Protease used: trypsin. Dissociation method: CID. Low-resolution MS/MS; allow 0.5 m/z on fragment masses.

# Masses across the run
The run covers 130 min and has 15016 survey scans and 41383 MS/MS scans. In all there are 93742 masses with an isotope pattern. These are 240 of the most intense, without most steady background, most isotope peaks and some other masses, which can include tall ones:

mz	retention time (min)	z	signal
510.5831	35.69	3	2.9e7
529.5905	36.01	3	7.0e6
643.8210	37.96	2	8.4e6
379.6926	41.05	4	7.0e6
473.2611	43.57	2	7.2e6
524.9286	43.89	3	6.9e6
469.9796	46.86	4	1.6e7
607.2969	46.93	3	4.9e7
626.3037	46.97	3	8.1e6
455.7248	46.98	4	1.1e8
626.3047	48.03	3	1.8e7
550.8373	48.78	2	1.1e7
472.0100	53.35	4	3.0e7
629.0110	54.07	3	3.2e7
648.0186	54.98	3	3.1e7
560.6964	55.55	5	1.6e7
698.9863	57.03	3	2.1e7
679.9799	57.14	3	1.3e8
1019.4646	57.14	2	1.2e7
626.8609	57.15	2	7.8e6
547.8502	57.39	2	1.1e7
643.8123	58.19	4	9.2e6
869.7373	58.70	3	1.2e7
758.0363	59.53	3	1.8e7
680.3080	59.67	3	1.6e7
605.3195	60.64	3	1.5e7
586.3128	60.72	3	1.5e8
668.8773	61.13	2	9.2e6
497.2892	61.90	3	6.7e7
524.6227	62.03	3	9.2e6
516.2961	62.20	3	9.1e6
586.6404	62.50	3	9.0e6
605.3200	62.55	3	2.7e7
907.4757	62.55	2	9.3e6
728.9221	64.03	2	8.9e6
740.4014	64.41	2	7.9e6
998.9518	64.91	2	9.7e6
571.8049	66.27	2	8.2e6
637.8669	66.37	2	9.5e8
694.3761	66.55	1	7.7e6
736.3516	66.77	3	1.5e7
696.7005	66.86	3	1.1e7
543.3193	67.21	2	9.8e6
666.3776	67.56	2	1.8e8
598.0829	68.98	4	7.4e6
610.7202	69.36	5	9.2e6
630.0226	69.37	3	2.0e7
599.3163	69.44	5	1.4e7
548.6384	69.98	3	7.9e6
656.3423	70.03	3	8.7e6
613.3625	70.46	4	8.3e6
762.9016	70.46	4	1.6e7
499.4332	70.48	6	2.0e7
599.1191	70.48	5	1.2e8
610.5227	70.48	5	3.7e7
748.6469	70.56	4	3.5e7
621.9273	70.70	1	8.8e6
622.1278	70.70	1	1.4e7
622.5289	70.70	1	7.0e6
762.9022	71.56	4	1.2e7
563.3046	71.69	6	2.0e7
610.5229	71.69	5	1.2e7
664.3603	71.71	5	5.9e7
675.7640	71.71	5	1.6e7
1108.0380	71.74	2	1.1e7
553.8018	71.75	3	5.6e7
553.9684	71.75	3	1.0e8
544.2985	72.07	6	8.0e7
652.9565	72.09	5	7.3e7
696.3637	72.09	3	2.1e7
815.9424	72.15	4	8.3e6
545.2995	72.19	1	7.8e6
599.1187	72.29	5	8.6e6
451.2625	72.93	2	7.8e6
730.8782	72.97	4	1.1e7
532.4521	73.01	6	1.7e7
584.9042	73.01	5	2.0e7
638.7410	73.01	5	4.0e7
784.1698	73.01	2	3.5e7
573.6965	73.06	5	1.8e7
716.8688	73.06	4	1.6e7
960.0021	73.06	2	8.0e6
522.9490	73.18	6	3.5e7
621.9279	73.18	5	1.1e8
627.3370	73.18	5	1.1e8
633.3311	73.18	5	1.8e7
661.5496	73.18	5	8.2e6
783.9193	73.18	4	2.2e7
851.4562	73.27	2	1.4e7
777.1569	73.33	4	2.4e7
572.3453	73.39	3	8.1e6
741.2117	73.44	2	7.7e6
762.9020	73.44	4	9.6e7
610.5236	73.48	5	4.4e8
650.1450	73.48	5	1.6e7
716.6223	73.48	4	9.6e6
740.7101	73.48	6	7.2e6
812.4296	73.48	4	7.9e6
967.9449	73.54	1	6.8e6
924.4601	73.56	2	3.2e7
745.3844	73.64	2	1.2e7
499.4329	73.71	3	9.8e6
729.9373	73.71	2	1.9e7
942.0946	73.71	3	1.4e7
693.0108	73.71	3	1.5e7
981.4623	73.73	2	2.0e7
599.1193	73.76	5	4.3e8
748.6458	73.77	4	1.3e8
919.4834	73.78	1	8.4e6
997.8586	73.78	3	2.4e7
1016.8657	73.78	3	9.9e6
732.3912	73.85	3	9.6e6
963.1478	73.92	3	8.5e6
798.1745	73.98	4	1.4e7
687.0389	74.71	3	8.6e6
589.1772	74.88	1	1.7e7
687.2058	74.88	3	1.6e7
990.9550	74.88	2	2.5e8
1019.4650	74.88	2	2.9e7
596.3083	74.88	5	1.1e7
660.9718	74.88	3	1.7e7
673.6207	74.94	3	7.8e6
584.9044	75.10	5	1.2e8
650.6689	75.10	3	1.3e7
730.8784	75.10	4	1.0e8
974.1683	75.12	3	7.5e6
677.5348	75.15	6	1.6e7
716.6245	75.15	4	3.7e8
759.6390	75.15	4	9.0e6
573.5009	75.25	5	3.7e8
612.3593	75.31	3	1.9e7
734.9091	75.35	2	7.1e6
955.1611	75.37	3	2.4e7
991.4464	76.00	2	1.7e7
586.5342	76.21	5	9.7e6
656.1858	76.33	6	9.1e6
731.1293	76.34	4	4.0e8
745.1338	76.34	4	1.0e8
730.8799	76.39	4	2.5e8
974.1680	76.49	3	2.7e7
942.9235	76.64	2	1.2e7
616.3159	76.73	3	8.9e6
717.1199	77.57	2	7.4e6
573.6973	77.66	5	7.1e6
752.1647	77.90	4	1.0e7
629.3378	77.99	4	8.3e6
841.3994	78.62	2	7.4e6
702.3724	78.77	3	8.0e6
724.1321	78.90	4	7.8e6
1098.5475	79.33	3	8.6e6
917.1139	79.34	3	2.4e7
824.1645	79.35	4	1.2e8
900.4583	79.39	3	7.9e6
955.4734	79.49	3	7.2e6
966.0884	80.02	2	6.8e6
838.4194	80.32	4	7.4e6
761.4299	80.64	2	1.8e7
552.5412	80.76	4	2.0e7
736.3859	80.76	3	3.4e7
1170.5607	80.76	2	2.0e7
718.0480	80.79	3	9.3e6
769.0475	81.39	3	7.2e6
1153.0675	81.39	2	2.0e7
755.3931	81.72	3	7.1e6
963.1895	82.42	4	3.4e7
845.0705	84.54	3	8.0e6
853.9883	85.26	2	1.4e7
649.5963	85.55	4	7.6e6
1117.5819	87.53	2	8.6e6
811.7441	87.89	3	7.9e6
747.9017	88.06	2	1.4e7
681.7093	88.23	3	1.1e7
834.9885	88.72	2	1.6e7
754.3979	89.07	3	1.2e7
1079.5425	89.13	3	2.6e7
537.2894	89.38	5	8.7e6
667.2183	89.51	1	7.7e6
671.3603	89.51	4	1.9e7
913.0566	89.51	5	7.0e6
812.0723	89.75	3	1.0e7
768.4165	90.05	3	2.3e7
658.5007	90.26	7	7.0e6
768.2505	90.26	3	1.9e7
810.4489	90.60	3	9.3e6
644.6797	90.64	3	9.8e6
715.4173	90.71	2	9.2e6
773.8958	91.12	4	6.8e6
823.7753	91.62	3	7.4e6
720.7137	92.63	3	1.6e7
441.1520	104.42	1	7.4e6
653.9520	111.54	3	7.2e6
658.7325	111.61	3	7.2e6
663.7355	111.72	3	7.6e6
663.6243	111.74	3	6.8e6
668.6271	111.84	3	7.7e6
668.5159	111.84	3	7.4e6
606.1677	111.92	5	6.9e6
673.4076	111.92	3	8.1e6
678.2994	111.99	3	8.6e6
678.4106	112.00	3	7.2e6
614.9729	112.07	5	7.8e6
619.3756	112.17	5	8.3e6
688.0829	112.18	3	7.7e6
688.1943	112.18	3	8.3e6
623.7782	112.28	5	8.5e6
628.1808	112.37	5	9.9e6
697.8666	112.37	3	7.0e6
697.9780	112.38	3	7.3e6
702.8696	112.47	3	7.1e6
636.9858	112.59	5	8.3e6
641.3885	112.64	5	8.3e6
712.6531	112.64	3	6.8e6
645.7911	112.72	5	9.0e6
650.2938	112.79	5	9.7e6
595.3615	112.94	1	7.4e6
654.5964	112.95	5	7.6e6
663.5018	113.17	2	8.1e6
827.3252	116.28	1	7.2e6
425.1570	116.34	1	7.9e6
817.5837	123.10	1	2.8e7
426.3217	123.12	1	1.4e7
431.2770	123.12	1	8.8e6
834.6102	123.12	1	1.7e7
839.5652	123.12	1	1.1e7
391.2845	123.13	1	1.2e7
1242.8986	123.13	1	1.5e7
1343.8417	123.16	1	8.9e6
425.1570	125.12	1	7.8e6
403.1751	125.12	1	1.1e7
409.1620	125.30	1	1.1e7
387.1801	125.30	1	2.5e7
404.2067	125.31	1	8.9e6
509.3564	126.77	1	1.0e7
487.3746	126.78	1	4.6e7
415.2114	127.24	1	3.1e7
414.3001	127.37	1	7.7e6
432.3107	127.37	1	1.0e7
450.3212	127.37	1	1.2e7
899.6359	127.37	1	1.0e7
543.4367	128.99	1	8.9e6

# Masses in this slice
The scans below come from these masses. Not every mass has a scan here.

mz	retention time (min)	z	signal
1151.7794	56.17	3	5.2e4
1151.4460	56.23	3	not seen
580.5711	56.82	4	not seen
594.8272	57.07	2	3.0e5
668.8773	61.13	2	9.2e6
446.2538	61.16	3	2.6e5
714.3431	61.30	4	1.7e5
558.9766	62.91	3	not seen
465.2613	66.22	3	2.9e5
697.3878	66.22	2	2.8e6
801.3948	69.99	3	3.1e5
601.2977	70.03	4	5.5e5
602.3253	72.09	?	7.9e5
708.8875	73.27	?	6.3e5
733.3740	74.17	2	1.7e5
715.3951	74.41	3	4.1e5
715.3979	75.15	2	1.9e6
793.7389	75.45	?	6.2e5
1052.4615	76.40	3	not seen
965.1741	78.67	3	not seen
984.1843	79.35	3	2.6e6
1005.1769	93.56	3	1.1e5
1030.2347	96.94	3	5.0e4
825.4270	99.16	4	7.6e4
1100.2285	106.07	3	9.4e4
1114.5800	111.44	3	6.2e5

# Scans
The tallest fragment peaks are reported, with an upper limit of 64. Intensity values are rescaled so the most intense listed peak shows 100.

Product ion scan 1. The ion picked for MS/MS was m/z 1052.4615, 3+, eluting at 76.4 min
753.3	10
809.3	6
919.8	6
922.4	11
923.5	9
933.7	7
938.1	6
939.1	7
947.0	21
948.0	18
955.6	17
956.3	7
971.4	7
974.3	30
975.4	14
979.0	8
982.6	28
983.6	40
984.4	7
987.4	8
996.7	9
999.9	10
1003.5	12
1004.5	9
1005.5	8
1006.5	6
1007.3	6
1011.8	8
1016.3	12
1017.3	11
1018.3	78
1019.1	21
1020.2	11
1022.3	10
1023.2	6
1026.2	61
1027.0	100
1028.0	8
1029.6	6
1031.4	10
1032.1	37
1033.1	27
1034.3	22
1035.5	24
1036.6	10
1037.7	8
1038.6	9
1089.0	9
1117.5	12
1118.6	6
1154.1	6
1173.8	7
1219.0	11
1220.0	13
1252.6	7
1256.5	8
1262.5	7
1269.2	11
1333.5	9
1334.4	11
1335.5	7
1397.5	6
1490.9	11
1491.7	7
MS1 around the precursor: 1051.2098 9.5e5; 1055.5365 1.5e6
Peak assignments:
y7 922.4
y8 +I 1035.5
y10 +GC[Carbamidomethyl] 1252.6
y16++ 947.0
y17++ +A 982.6
y18++ +V 1032.1
y20++ +ML 1154.1
y21++ +E 1219.0
b11 1262.5
b26++ 1490.9
y16-H2O++ 938.1
b18-H2O++ 971.4
y8 M+1 1036.6
Proposed sequence: MTEEEVEMLVAGHEDSN[Deamidated]GC[Carbamidomethyl]INYEELVR selected as M+1 (55%) or another sequence or form (45%)

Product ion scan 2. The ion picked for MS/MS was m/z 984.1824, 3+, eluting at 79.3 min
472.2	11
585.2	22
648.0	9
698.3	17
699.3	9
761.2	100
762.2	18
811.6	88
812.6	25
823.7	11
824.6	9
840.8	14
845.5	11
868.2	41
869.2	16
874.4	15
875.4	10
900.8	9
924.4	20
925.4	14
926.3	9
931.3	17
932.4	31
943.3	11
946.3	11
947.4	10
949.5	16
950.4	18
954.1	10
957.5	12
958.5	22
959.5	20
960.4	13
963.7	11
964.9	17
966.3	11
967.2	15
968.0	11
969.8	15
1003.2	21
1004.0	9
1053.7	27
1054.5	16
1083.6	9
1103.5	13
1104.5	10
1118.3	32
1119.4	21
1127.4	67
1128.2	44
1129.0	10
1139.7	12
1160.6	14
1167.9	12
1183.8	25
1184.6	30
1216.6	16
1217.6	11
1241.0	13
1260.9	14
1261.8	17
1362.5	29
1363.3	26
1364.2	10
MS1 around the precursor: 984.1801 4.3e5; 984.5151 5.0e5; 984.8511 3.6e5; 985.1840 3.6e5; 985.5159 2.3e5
Peak assignments:
y11++ 648.0
y13++ +PE 761.2
y14++ +T 811.6
y15++ +L 868.2
y16++ +L 924.4
y18++ +EE 1053.7
y19++ +F 1127.4
y20++ +L 1183.8
y23++ +DEL 1362.5
y24+++ +A 932.4
b4 472.2
b5 +L 585.2
b6 +L 698.3
b7 +F 845.5
b9 +EE 1103.5
b10 +L 1216.6
y19-H2O++ 1118.3
b6 M+1 699.3
b9 M+1 1104.5
b10 M+1 1217.6
Proposed sequence: [Carbamidomethyl]-VADELLFEELLTPEGAHIRQELNTR (40%) or another sequence or form (60%)

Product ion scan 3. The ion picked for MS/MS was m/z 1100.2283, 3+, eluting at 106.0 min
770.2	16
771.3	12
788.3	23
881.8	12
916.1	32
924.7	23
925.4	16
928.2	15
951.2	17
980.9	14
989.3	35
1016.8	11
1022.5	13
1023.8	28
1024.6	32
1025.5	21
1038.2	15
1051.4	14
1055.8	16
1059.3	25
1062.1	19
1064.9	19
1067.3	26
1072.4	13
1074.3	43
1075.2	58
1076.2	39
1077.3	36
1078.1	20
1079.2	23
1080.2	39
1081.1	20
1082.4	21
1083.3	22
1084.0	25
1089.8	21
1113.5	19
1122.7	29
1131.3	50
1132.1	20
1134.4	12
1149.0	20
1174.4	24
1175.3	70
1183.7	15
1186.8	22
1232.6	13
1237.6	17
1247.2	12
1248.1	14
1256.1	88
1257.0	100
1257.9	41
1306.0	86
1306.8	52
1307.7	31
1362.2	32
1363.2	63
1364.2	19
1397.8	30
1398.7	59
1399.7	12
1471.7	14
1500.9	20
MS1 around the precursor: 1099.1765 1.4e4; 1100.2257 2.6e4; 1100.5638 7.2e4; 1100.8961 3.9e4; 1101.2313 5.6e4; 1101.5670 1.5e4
Peak assignments:
y11 1398.7
y15++ 924.7
y18++ +TAQ 1074.3
y19++ +I 1131.3
y21++ +YS 1256.1
y22++ +V 1306.0
y23++ +L 1362.2
y24++ +A 1397.8
y28+++ 1062.1
b8 788.3
b18++ 951.2
b22++ 1186.8
b15++ or b8-H2O 770.2
y11 M+1 1399.7
Proposed sequence: N[Deamidated]GQGFALVYSITAQSTFNDLQDLREQILR (50%) or NGQ[Deamidated]GFALVYSITAQSTFNDLQDLREQILR (25%) or NGQGFALVYSITAQSTFNDLQDLREQ[Deamidated]ILR (5%) or NGQGFALVYSITAQSTFNDLQ[Deamidated]DLREQILR (5%) or another sequence or form (15%)
Positional isomers that this scan does not fully resolve.

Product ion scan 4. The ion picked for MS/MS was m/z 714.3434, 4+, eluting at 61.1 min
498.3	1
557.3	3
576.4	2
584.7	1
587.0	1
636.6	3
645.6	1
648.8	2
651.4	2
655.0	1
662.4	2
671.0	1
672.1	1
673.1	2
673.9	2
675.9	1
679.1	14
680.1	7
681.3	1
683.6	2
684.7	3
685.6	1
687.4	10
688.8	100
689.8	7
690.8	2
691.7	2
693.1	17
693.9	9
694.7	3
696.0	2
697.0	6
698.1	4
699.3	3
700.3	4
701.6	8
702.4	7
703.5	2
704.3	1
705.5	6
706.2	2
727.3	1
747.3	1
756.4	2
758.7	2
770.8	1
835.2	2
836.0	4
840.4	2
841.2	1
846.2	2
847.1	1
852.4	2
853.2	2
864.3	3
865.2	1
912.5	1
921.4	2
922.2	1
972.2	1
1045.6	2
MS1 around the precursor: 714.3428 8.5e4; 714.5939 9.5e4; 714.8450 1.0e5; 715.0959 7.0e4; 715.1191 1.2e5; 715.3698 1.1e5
Peak assignments: no assignments
Proposed sequence: unassigned

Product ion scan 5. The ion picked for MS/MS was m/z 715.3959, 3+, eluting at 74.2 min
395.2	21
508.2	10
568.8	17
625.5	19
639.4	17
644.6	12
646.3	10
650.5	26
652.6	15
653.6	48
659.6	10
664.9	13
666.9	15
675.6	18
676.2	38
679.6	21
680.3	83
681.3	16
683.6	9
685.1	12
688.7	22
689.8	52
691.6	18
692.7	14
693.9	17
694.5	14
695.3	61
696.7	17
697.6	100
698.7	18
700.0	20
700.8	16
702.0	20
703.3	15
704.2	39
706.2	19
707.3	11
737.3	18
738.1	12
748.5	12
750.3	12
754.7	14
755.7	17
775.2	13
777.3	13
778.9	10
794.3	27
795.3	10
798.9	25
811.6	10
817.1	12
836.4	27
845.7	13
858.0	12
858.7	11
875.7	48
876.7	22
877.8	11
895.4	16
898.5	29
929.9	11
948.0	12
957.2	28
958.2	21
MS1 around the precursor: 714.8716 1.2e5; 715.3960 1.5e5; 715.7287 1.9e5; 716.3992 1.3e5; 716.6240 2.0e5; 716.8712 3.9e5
Peak assignments: no assignments
Proposed sequence: not identified

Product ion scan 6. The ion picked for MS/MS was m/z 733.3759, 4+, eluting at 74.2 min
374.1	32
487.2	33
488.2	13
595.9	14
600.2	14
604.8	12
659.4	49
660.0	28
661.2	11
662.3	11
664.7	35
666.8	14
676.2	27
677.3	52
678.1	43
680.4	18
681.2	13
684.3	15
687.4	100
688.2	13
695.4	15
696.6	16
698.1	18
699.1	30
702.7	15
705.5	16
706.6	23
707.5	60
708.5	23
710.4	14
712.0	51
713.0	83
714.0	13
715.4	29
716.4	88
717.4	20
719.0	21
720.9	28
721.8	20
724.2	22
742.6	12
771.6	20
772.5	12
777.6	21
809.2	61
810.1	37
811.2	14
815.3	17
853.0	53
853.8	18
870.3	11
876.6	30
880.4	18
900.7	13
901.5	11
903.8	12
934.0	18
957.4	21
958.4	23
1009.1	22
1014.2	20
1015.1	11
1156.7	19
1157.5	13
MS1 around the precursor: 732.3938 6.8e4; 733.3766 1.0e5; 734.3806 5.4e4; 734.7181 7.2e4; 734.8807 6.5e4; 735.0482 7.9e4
Peak assignments:
y3 +AQR 374.1
y4 +L 487.2
y6 +SL 687.4
y17+++ 707.5
b15++ 957.4
b16++ +I 1014.2
b5 or y5 600.2
y19+++ or b19+++ 777.6
b21+++ or y21+++ 853.0
b19-H2O++ or y19-H2O++ 1156.7
y4 M+1 488.2
y6 M+1 688.2
Proposed sequence: RDTINPLYDETFRYEISESLLAQR selected as M+1 (75%) or IDGPVISESTPIAETIMASSNESLVVNR selected as M+1 (25%)
Different peptides fit this precursor.

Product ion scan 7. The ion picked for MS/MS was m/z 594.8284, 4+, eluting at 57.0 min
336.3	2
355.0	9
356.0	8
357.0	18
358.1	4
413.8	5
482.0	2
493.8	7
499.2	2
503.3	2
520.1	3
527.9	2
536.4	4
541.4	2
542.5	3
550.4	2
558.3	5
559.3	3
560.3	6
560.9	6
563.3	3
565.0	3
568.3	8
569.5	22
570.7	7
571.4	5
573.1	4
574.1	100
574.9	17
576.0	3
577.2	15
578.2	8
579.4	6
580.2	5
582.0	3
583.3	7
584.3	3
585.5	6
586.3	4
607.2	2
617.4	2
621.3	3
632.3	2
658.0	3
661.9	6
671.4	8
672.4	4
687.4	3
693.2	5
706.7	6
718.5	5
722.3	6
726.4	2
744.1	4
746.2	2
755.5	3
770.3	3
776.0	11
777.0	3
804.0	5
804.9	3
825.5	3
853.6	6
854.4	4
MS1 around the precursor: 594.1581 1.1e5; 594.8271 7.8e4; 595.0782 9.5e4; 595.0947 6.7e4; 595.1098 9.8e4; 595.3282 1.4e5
Peak assignments:
y5 558.3
y6 +L 671.4
y13++ 776.0
b5 583.3
b7 +GD 755.5
b15+++ 569.5
y15-H2O+++ or y15-NH3+++ 574.1
b5 M+1 584.3
y6 M+1 672.4
Proposed sequence: RIVITGDADIDH[Carbamidomethyl]DQVLVQAIK (45%) or RIVITGDADIDHD[Carbamidomethyl]QVLVQAIK (15%) or RIVITGDADID[Carbamidomethyl]HDQVLVQAIK (15%) or another sequence or form (25%)
Positional isomers that this scan does not fully resolve.

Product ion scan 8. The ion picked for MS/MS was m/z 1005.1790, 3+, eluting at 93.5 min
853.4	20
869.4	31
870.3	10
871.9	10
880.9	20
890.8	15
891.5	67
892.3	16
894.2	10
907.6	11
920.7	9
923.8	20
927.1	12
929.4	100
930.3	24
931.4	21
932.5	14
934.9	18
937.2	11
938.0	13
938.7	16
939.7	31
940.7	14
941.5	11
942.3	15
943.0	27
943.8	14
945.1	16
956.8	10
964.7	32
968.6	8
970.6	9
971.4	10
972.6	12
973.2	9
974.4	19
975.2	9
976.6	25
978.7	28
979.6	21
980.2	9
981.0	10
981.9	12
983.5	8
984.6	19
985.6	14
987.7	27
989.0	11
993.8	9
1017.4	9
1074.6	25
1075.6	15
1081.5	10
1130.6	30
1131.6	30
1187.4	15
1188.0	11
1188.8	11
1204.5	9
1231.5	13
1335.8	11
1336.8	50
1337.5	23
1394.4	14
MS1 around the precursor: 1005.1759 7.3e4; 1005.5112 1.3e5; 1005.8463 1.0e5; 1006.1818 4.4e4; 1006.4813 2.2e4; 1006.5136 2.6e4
Peak assignments:
y10 1204.5
y20++ 1130.6
y21++ +L 1187.4
y24+++ +PNS 891.5
y25+++ +N 929.4
Proposed sequence: VENPNSLLDQSTALLTLWVDREGEN[Deamidated]AK (15%) or VENPNSLLDQ[Deamidated]STALLTLWVDREGENAK (5%) or VEN[Deamidated]PNSLLDQSTALLTLWVDREGENAK (5%) or another sequence or form (75%)
Positional isomers that this scan does not fully resolve.

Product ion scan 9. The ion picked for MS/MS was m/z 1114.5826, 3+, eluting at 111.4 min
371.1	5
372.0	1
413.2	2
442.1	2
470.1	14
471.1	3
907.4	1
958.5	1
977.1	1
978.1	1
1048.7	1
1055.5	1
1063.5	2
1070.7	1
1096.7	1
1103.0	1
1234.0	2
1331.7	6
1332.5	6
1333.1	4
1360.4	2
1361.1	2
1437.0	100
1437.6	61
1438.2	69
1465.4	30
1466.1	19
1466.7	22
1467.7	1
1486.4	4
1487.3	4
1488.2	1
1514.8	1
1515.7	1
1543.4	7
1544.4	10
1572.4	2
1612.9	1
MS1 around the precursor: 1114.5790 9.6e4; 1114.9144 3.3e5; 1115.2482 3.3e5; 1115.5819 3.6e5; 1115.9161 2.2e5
Peak assignments:
y23++ 1234.0
y25++ +PV 1331.7
y27++ +PL 1437.0
y28++ +V 1486.4
y29++ +N 1543.4
b3 +[Carbamidomethyl]-AQN 371.1
b4 +V 470.1
y4-NH3 413.2
b3 M+1 372.0
b4 M+1 471.1
Proposed sequence: [Carbamidomethyl]-AQNVPLPVSTLVEFVIAATDC[Carbamidomethyl]TAKEVTDPAK (35%) or another sequence or form (65%)

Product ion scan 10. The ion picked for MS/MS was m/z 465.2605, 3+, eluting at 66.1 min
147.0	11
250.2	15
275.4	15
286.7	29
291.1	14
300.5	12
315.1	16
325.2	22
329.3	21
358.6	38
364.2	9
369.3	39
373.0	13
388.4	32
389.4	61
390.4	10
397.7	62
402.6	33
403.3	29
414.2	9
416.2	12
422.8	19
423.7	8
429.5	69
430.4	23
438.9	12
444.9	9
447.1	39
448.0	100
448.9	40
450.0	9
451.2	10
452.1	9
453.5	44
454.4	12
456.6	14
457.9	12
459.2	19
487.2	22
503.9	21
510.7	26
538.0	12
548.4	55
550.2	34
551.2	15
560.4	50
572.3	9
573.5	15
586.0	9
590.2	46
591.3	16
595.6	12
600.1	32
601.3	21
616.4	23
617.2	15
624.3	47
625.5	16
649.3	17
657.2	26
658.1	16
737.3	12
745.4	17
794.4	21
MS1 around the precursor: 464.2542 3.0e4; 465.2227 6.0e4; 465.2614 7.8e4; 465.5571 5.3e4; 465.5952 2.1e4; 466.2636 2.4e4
Peak assignments:
y1 +K 147.0
y2 +Q 275.4
y3 +L 388.4
y5 +DL 616.4
y6 +E 745.4
y7++ +V 422.8
y8++ +E 487.2
y10++ +LL 600.1
b4 550.2
b5 +V 649.3
b5++ 325.2
b7++ +ED 447.1
b8++ +L 503.9
b9++ +L 560.4
b10++ +Q 624.3
b3-H2O 403.3
b4 M+1 551.2
Proposed sequence: [Carbamidomethyl]-HLLEVEDLLQK (50%) or H[Carbamidomethyl]LLEVEDLLQK (15%) or HLLE[Carbamidomethyl]VEDLLQK (5%) or another sequence or form (30%)
Positional isomers that this scan does not fully resolve.

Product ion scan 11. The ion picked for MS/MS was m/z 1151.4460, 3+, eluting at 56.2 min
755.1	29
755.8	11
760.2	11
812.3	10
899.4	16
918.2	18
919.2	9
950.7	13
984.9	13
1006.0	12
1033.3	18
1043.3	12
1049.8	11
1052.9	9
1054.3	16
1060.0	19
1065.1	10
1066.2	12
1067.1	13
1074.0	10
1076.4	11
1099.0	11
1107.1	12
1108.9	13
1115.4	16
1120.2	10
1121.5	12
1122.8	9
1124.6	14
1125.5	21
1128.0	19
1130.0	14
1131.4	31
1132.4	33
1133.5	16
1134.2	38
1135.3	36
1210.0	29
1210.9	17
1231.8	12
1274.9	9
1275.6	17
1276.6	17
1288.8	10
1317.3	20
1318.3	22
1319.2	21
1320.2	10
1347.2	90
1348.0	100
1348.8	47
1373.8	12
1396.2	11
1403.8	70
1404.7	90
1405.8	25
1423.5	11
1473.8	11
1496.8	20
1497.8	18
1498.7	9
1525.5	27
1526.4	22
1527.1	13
Peak assignments:
y12++ 755.1
y16++ 984.9
y17++ +C[Carbamidomethyl] 1065.1
y20++ +MC[Carbamidomethyl]E 1274.9
y22++ +GS 1347.2
y23++ +L 1403.8
y24++ +W 1496.8
y25++ +G 1525.5
b6 760.2
b18++ 1132.4
b21++ +PSQ 1288.8
Proposed sequence: C[Carbamidomethyl]DQGWLGSMC[Carbamidomethyl]EC[Carbamidomethyl]SEEDYRPSQQEEC[Carbamidomethyl]SPK (90%)

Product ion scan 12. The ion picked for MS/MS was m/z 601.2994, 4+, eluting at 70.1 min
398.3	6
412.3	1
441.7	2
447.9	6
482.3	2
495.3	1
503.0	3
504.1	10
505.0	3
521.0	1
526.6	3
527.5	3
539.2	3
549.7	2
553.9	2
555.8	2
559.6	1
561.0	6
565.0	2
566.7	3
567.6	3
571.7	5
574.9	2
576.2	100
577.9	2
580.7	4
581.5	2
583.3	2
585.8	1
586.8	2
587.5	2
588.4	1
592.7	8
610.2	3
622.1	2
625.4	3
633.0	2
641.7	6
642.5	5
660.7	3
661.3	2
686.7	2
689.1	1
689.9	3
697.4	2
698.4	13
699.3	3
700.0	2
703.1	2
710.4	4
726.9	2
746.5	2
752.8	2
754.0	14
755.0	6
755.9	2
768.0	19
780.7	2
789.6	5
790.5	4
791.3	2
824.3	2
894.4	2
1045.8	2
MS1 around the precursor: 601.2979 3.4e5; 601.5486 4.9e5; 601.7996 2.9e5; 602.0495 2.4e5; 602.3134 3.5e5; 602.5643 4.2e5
Peak assignments:
y4 539.2
y5 +A 610.2
y12++ 698.4
b7 710.4
b9 +LA 894.4
b11++ +LL 561.0
b12++ +E 625.4
b14++ +KE 754.0
b15++ +A 789.6
Proposed sequence: EGHVDTALALLEKEASQAC[Carbamidomethyl]MTK (99%)

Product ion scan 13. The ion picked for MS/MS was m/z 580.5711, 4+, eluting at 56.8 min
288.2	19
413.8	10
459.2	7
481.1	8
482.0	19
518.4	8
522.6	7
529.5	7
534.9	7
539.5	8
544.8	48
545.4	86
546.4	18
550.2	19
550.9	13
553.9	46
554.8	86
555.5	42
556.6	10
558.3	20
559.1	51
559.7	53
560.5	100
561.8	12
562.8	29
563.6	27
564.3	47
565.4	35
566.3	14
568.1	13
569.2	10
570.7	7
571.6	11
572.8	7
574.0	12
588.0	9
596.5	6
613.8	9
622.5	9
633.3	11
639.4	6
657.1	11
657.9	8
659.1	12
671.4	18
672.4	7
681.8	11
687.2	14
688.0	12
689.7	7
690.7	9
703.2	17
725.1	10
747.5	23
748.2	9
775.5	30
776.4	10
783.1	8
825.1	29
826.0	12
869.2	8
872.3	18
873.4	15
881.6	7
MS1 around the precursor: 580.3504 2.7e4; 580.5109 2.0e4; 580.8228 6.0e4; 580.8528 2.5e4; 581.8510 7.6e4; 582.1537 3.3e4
Peak assignments:
y4 459.2
y5 +V 558.3
y6 +L 671.4
y11++ 633.3
y12++ +I 689.7
y13++ +D 747.5
y14++ +A 783.1
y15+++ +D 560.5
y16++ +G 869.2
b8++ 413.8
b14++ 775.5
b15++ +V 825.1
y6 M+1 672.4
Proposed sequence: RIVITGDADIDHDQVLVQAIK (99%)

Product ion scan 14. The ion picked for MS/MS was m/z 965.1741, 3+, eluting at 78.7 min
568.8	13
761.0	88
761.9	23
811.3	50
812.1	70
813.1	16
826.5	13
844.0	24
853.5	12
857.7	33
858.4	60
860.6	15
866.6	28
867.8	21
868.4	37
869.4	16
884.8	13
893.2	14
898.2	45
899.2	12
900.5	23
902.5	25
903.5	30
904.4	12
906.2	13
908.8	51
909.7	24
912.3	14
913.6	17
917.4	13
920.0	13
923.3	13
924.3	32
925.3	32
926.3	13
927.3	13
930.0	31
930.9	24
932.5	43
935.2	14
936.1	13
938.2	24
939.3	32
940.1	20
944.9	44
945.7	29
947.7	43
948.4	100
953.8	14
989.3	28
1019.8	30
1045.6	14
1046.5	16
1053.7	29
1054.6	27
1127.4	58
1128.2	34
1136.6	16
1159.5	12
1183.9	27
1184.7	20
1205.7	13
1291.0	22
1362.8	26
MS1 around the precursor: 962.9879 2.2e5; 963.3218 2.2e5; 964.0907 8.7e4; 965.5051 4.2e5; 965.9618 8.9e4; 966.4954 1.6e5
Peak assignments:
y13++ 761.0
y14++ +T 811.3
y15++ +L 868.4
y18++ +EEL 1053.7
y19++ +F 1127.4
y20++ +L 1183.9
y23+++ +DEL 908.8
b8 917.4
b9 +E 1046.5
b10 +L 1159.5
y16++ or b17-H2O++ 924.3
y17++ or b18++ 989.3
Proposed sequence: VADELLFEELLTPEGAHIRQELNTR (90%)

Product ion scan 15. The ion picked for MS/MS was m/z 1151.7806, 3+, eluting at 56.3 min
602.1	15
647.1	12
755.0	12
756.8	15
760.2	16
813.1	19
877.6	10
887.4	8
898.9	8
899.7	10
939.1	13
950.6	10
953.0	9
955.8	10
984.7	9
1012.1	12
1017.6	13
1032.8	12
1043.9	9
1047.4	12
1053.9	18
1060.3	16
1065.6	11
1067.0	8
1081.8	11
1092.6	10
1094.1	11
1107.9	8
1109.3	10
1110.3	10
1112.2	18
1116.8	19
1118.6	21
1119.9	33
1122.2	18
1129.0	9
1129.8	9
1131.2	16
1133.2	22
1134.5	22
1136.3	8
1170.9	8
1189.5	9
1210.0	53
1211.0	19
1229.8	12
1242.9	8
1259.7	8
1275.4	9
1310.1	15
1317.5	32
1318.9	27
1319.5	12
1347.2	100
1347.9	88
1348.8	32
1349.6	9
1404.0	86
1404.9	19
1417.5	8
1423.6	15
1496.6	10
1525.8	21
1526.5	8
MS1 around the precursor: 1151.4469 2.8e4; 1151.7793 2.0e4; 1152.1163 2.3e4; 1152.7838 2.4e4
Peak assignments:
y9 1092.6
y10 +P 1189.5
y12++ +YR 755.0
y18++ 1129.8
y20++ +MC[Carbamidomethyl] 1275.4
y21++ +S 1318.9
y22++ +G 1347.2
y23++ +L 1404.0
y24++ +W 1496.6
b5 647.1
b6 +L 760.2
b23++ 1417.5
b8-NH3 887.4
Proposed sequence: C[Carbamidomethyl]DQGWLGSMC[Carbamidomethyl]EC[Carbamidomethyl]SEEDYRPSQQEEC[Carbamidomethyl]SPK selected as M+1 (45%) or C[Carbamidomethyl]DQGWLGSMC[Carbamidomethyl]EC[Carbamidomethyl]SEEDYRPSQ[Deamidated]QEEC[Carbamidomethyl]SPK (15%) or C[Carbamidomethyl]DQGWLGSMC[Carbamidomethyl]EC[Carbamidomethyl]SEEDYRPSQQ[Deamidated]EEC[Carbamidomethyl]SPK (10%) or another sequence or form (30%)

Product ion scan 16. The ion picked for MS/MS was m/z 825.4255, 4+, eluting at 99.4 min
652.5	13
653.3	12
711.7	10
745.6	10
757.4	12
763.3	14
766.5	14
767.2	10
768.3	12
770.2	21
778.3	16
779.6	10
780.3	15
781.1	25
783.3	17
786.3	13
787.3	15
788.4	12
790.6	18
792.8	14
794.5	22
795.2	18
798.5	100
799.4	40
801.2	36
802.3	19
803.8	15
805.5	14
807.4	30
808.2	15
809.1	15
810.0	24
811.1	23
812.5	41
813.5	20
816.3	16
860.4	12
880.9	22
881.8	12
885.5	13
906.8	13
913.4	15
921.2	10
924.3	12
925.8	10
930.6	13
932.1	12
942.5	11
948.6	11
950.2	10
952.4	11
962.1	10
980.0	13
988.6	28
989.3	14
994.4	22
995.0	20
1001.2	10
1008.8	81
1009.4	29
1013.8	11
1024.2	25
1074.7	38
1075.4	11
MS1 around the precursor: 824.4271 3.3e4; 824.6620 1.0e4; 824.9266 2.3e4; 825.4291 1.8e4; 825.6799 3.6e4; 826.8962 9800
Peak assignments:
y14++ 880.9
y16++ +QS 988.6
y17++ +A 1024.2
y18++ +T 1074.7
b8 787.3
Proposed sequence: NGQGFALVYSITAQSTFNDLQDLREQILR selected as M+1 (15%) or N[Deamidated]GQGFALVYSITAQSTFNDLQDLREQILR (10%) or another sequence or form (75%)

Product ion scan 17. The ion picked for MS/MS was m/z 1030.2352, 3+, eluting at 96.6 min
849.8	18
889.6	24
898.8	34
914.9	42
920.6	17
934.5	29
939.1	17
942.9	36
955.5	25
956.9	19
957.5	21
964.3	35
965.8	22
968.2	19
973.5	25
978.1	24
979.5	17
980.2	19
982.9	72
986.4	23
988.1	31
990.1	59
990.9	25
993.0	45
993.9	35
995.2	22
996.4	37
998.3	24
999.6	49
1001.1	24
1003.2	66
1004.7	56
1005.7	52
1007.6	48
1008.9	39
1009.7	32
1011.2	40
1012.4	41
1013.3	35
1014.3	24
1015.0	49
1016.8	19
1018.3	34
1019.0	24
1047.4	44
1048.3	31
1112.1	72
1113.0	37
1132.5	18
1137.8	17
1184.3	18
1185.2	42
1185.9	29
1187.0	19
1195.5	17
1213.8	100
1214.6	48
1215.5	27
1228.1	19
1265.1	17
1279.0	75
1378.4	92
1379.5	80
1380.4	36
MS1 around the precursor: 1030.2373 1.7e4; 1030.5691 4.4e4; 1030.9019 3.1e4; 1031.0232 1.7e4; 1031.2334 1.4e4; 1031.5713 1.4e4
Peak assignments:
y16++ 849.8
y18++ +VA 934.5
y19++ +P 982.9
y20++ +Q 1047.4
y22++ +FE 1185.2
y23++ +G 1213.8
y26++ +SLE 1378.4
b8 996.4
y9-H2O 920.6
Proposed sequence: [Carbamidomethyl]-YISLEGFEQPVAVFLGVPFAKPPLGSLR (35%) or another sequence or form (65%)

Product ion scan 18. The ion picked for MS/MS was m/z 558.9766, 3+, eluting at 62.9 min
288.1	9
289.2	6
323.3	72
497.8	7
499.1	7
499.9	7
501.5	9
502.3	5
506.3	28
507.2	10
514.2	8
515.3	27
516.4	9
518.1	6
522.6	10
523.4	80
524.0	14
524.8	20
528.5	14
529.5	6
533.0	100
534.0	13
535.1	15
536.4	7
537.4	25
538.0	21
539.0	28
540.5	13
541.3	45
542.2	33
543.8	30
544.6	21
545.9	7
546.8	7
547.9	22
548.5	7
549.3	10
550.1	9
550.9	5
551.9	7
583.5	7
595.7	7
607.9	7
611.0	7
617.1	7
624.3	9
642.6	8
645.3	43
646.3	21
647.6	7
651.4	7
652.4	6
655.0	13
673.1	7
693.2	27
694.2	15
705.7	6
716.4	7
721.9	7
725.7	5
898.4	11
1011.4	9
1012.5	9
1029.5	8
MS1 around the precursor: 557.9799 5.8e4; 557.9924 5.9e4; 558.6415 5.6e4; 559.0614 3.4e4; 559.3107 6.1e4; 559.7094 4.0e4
Peak assignments:
y2 +LR 288.1
y5 +PPY 645.3
y5++ 323.3
y9++ 551.9
y12++ +ESL 716.4
b9 1029.5
b9++ 515.3
b8-H2O 898.4
b9-H2O++ 506.3
y5 M+1 646.3
Proposed sequence: ELESLSKELPPYLR selected as M+1 (99%)

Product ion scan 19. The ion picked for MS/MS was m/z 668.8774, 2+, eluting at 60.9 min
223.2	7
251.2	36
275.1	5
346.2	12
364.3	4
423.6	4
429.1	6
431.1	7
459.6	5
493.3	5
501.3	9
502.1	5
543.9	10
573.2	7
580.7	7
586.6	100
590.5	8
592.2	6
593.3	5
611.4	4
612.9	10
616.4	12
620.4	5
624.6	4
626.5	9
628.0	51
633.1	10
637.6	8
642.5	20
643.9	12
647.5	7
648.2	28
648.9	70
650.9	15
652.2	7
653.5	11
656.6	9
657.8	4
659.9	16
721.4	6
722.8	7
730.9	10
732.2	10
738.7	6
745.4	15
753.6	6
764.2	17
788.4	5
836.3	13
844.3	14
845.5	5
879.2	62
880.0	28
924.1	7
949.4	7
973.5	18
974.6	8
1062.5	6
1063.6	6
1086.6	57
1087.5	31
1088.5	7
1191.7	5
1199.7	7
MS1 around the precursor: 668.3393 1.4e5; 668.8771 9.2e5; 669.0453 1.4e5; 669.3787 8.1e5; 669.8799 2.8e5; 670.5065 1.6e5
Peak assignments:
y2 +QK 275.1
y4 +LL 501.3
y5 +D 616.4
y6 +E 745.4
y8 +EV 973.5
y9 +L 1086.6
y9++ 543.9
y10 +L 1199.7
b2 +HL 251.2
b3 +L 364.3
b4 +E 493.3
b5 +V 592.2
b6 +E 721.4
b7 +D 836.3
b8 +L 949.4
b9 +L 1062.5
b3-H2O 346.2
a2 223.2
precursor-H2O++ 659.9
y8 M+1 974.6
y9 M+1 1087.5
Proposed sequence: HLLEVEDLLQK (99%)

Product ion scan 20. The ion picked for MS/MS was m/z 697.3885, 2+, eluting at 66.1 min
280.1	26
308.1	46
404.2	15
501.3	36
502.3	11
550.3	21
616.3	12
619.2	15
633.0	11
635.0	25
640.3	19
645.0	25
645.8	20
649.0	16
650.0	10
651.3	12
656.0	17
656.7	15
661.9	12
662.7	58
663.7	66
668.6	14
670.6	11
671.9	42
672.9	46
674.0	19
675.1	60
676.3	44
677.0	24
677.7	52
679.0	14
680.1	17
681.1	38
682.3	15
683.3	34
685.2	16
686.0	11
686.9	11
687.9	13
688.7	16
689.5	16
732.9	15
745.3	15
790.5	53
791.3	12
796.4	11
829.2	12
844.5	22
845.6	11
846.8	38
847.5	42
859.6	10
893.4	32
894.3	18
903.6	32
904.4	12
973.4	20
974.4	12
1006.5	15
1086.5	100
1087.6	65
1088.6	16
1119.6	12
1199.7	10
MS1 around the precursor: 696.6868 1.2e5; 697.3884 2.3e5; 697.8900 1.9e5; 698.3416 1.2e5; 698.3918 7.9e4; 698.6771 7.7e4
Peak assignments:
y4 501.3
y5 +D 616.3
y6 +E 745.3
y7 +V 844.5
y8 +E 973.4
y9 +L 1086.5
y10 +L 1199.7
b2 +[Carbamidomethyl]-HL 308.1
b4 +LE 550.3
b7 +VED 893.4
b8 +L 1006.5
b9 +L 1119.6
a2 280.1
y4 M+1 502.3
y7 M+1 845.6
b7 M+1 894.3
y8 M+1 974.4
y9 M+1 1087.6
Proposed sequence: [Carbamidomethyl]-HLLEVEDLLQK (45%) or H[Carbamidomethyl]LLEVEDLLQK (45%)
Positional isomers that this scan does not fully resolve.

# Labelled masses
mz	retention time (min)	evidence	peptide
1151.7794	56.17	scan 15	C[Carbamidomethyl]DQGWLGSMC[Carbamidomethyl]EC[Carbamidomethyl]SEEDYRPSQQEEC[Carbamidomethyl]SPK selected as M+1 (only a guess)
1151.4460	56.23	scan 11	C[Carbamidomethyl]DQGWLGSMC[Carbamidomethyl]EC[Carbamidomethyl]SEEDYRPSQQEEC[Carbamidomethyl]SPK
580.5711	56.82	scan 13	RIVITGDADIDHDQVLVQAIK
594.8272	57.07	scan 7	RIVITGDADIDH[Carbamidomethyl]DQVLVQAIK (only a guess)
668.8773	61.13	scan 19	HLLEVEDLLQK
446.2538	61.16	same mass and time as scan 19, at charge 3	HLLEVEDLLQK
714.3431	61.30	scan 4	unlabelled
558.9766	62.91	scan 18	ELESLSKELPPYLR selected as M+1
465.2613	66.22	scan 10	[Carbamidomethyl]-HLLEVEDLLQK (only a guess)
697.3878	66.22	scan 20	[Carbamidomethyl]-HLLEVEDLLQK (site uncertain)
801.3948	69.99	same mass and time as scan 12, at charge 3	EGHVDTALALLEKEASQAC[Carbamidomethyl]MTK
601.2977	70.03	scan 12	EGHVDTALALLEKEASQAC[Carbamidomethyl]MTK
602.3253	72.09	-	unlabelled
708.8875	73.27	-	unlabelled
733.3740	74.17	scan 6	RDTINPLYDETFRYEISESLLAQR selected as M+1 (uncertain)
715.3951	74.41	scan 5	unlabelled
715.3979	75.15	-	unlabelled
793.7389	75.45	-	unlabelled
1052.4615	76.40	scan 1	MTEEEVEMLVAGHEDSN[Deamidated]GC[Carbamidomethyl]INYEELVR selected as M+1 (uncertain)
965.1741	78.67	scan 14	VADELLFEELLTPEGAHIRQELNTR
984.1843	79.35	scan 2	[Carbamidomethyl]-VADELLFEELLTPEGAHIRQELNTR (only a guess)
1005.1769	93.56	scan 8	VENPNSLLDQSTALLTLWVDREGEN[Deamidated]AK (only a guess)
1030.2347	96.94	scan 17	[Carbamidomethyl]-YISLEGFEQPVAVFLGVPFAKPPLGSLR (only a guess)
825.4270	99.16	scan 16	NGQGFALVYSITAQSTFNDLQDLREQILR selected as M+1 (only a guess)
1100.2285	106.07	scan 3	N[Deamidated]GQGFALVYSITAQSTFNDLQDLREQILR (site uncertain)
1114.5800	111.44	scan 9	[Carbamidomethyl]-AQNVPLPVSTLVEFVIAATDC[Carbamidomethyl]TAKEVTDPAK (only a guess)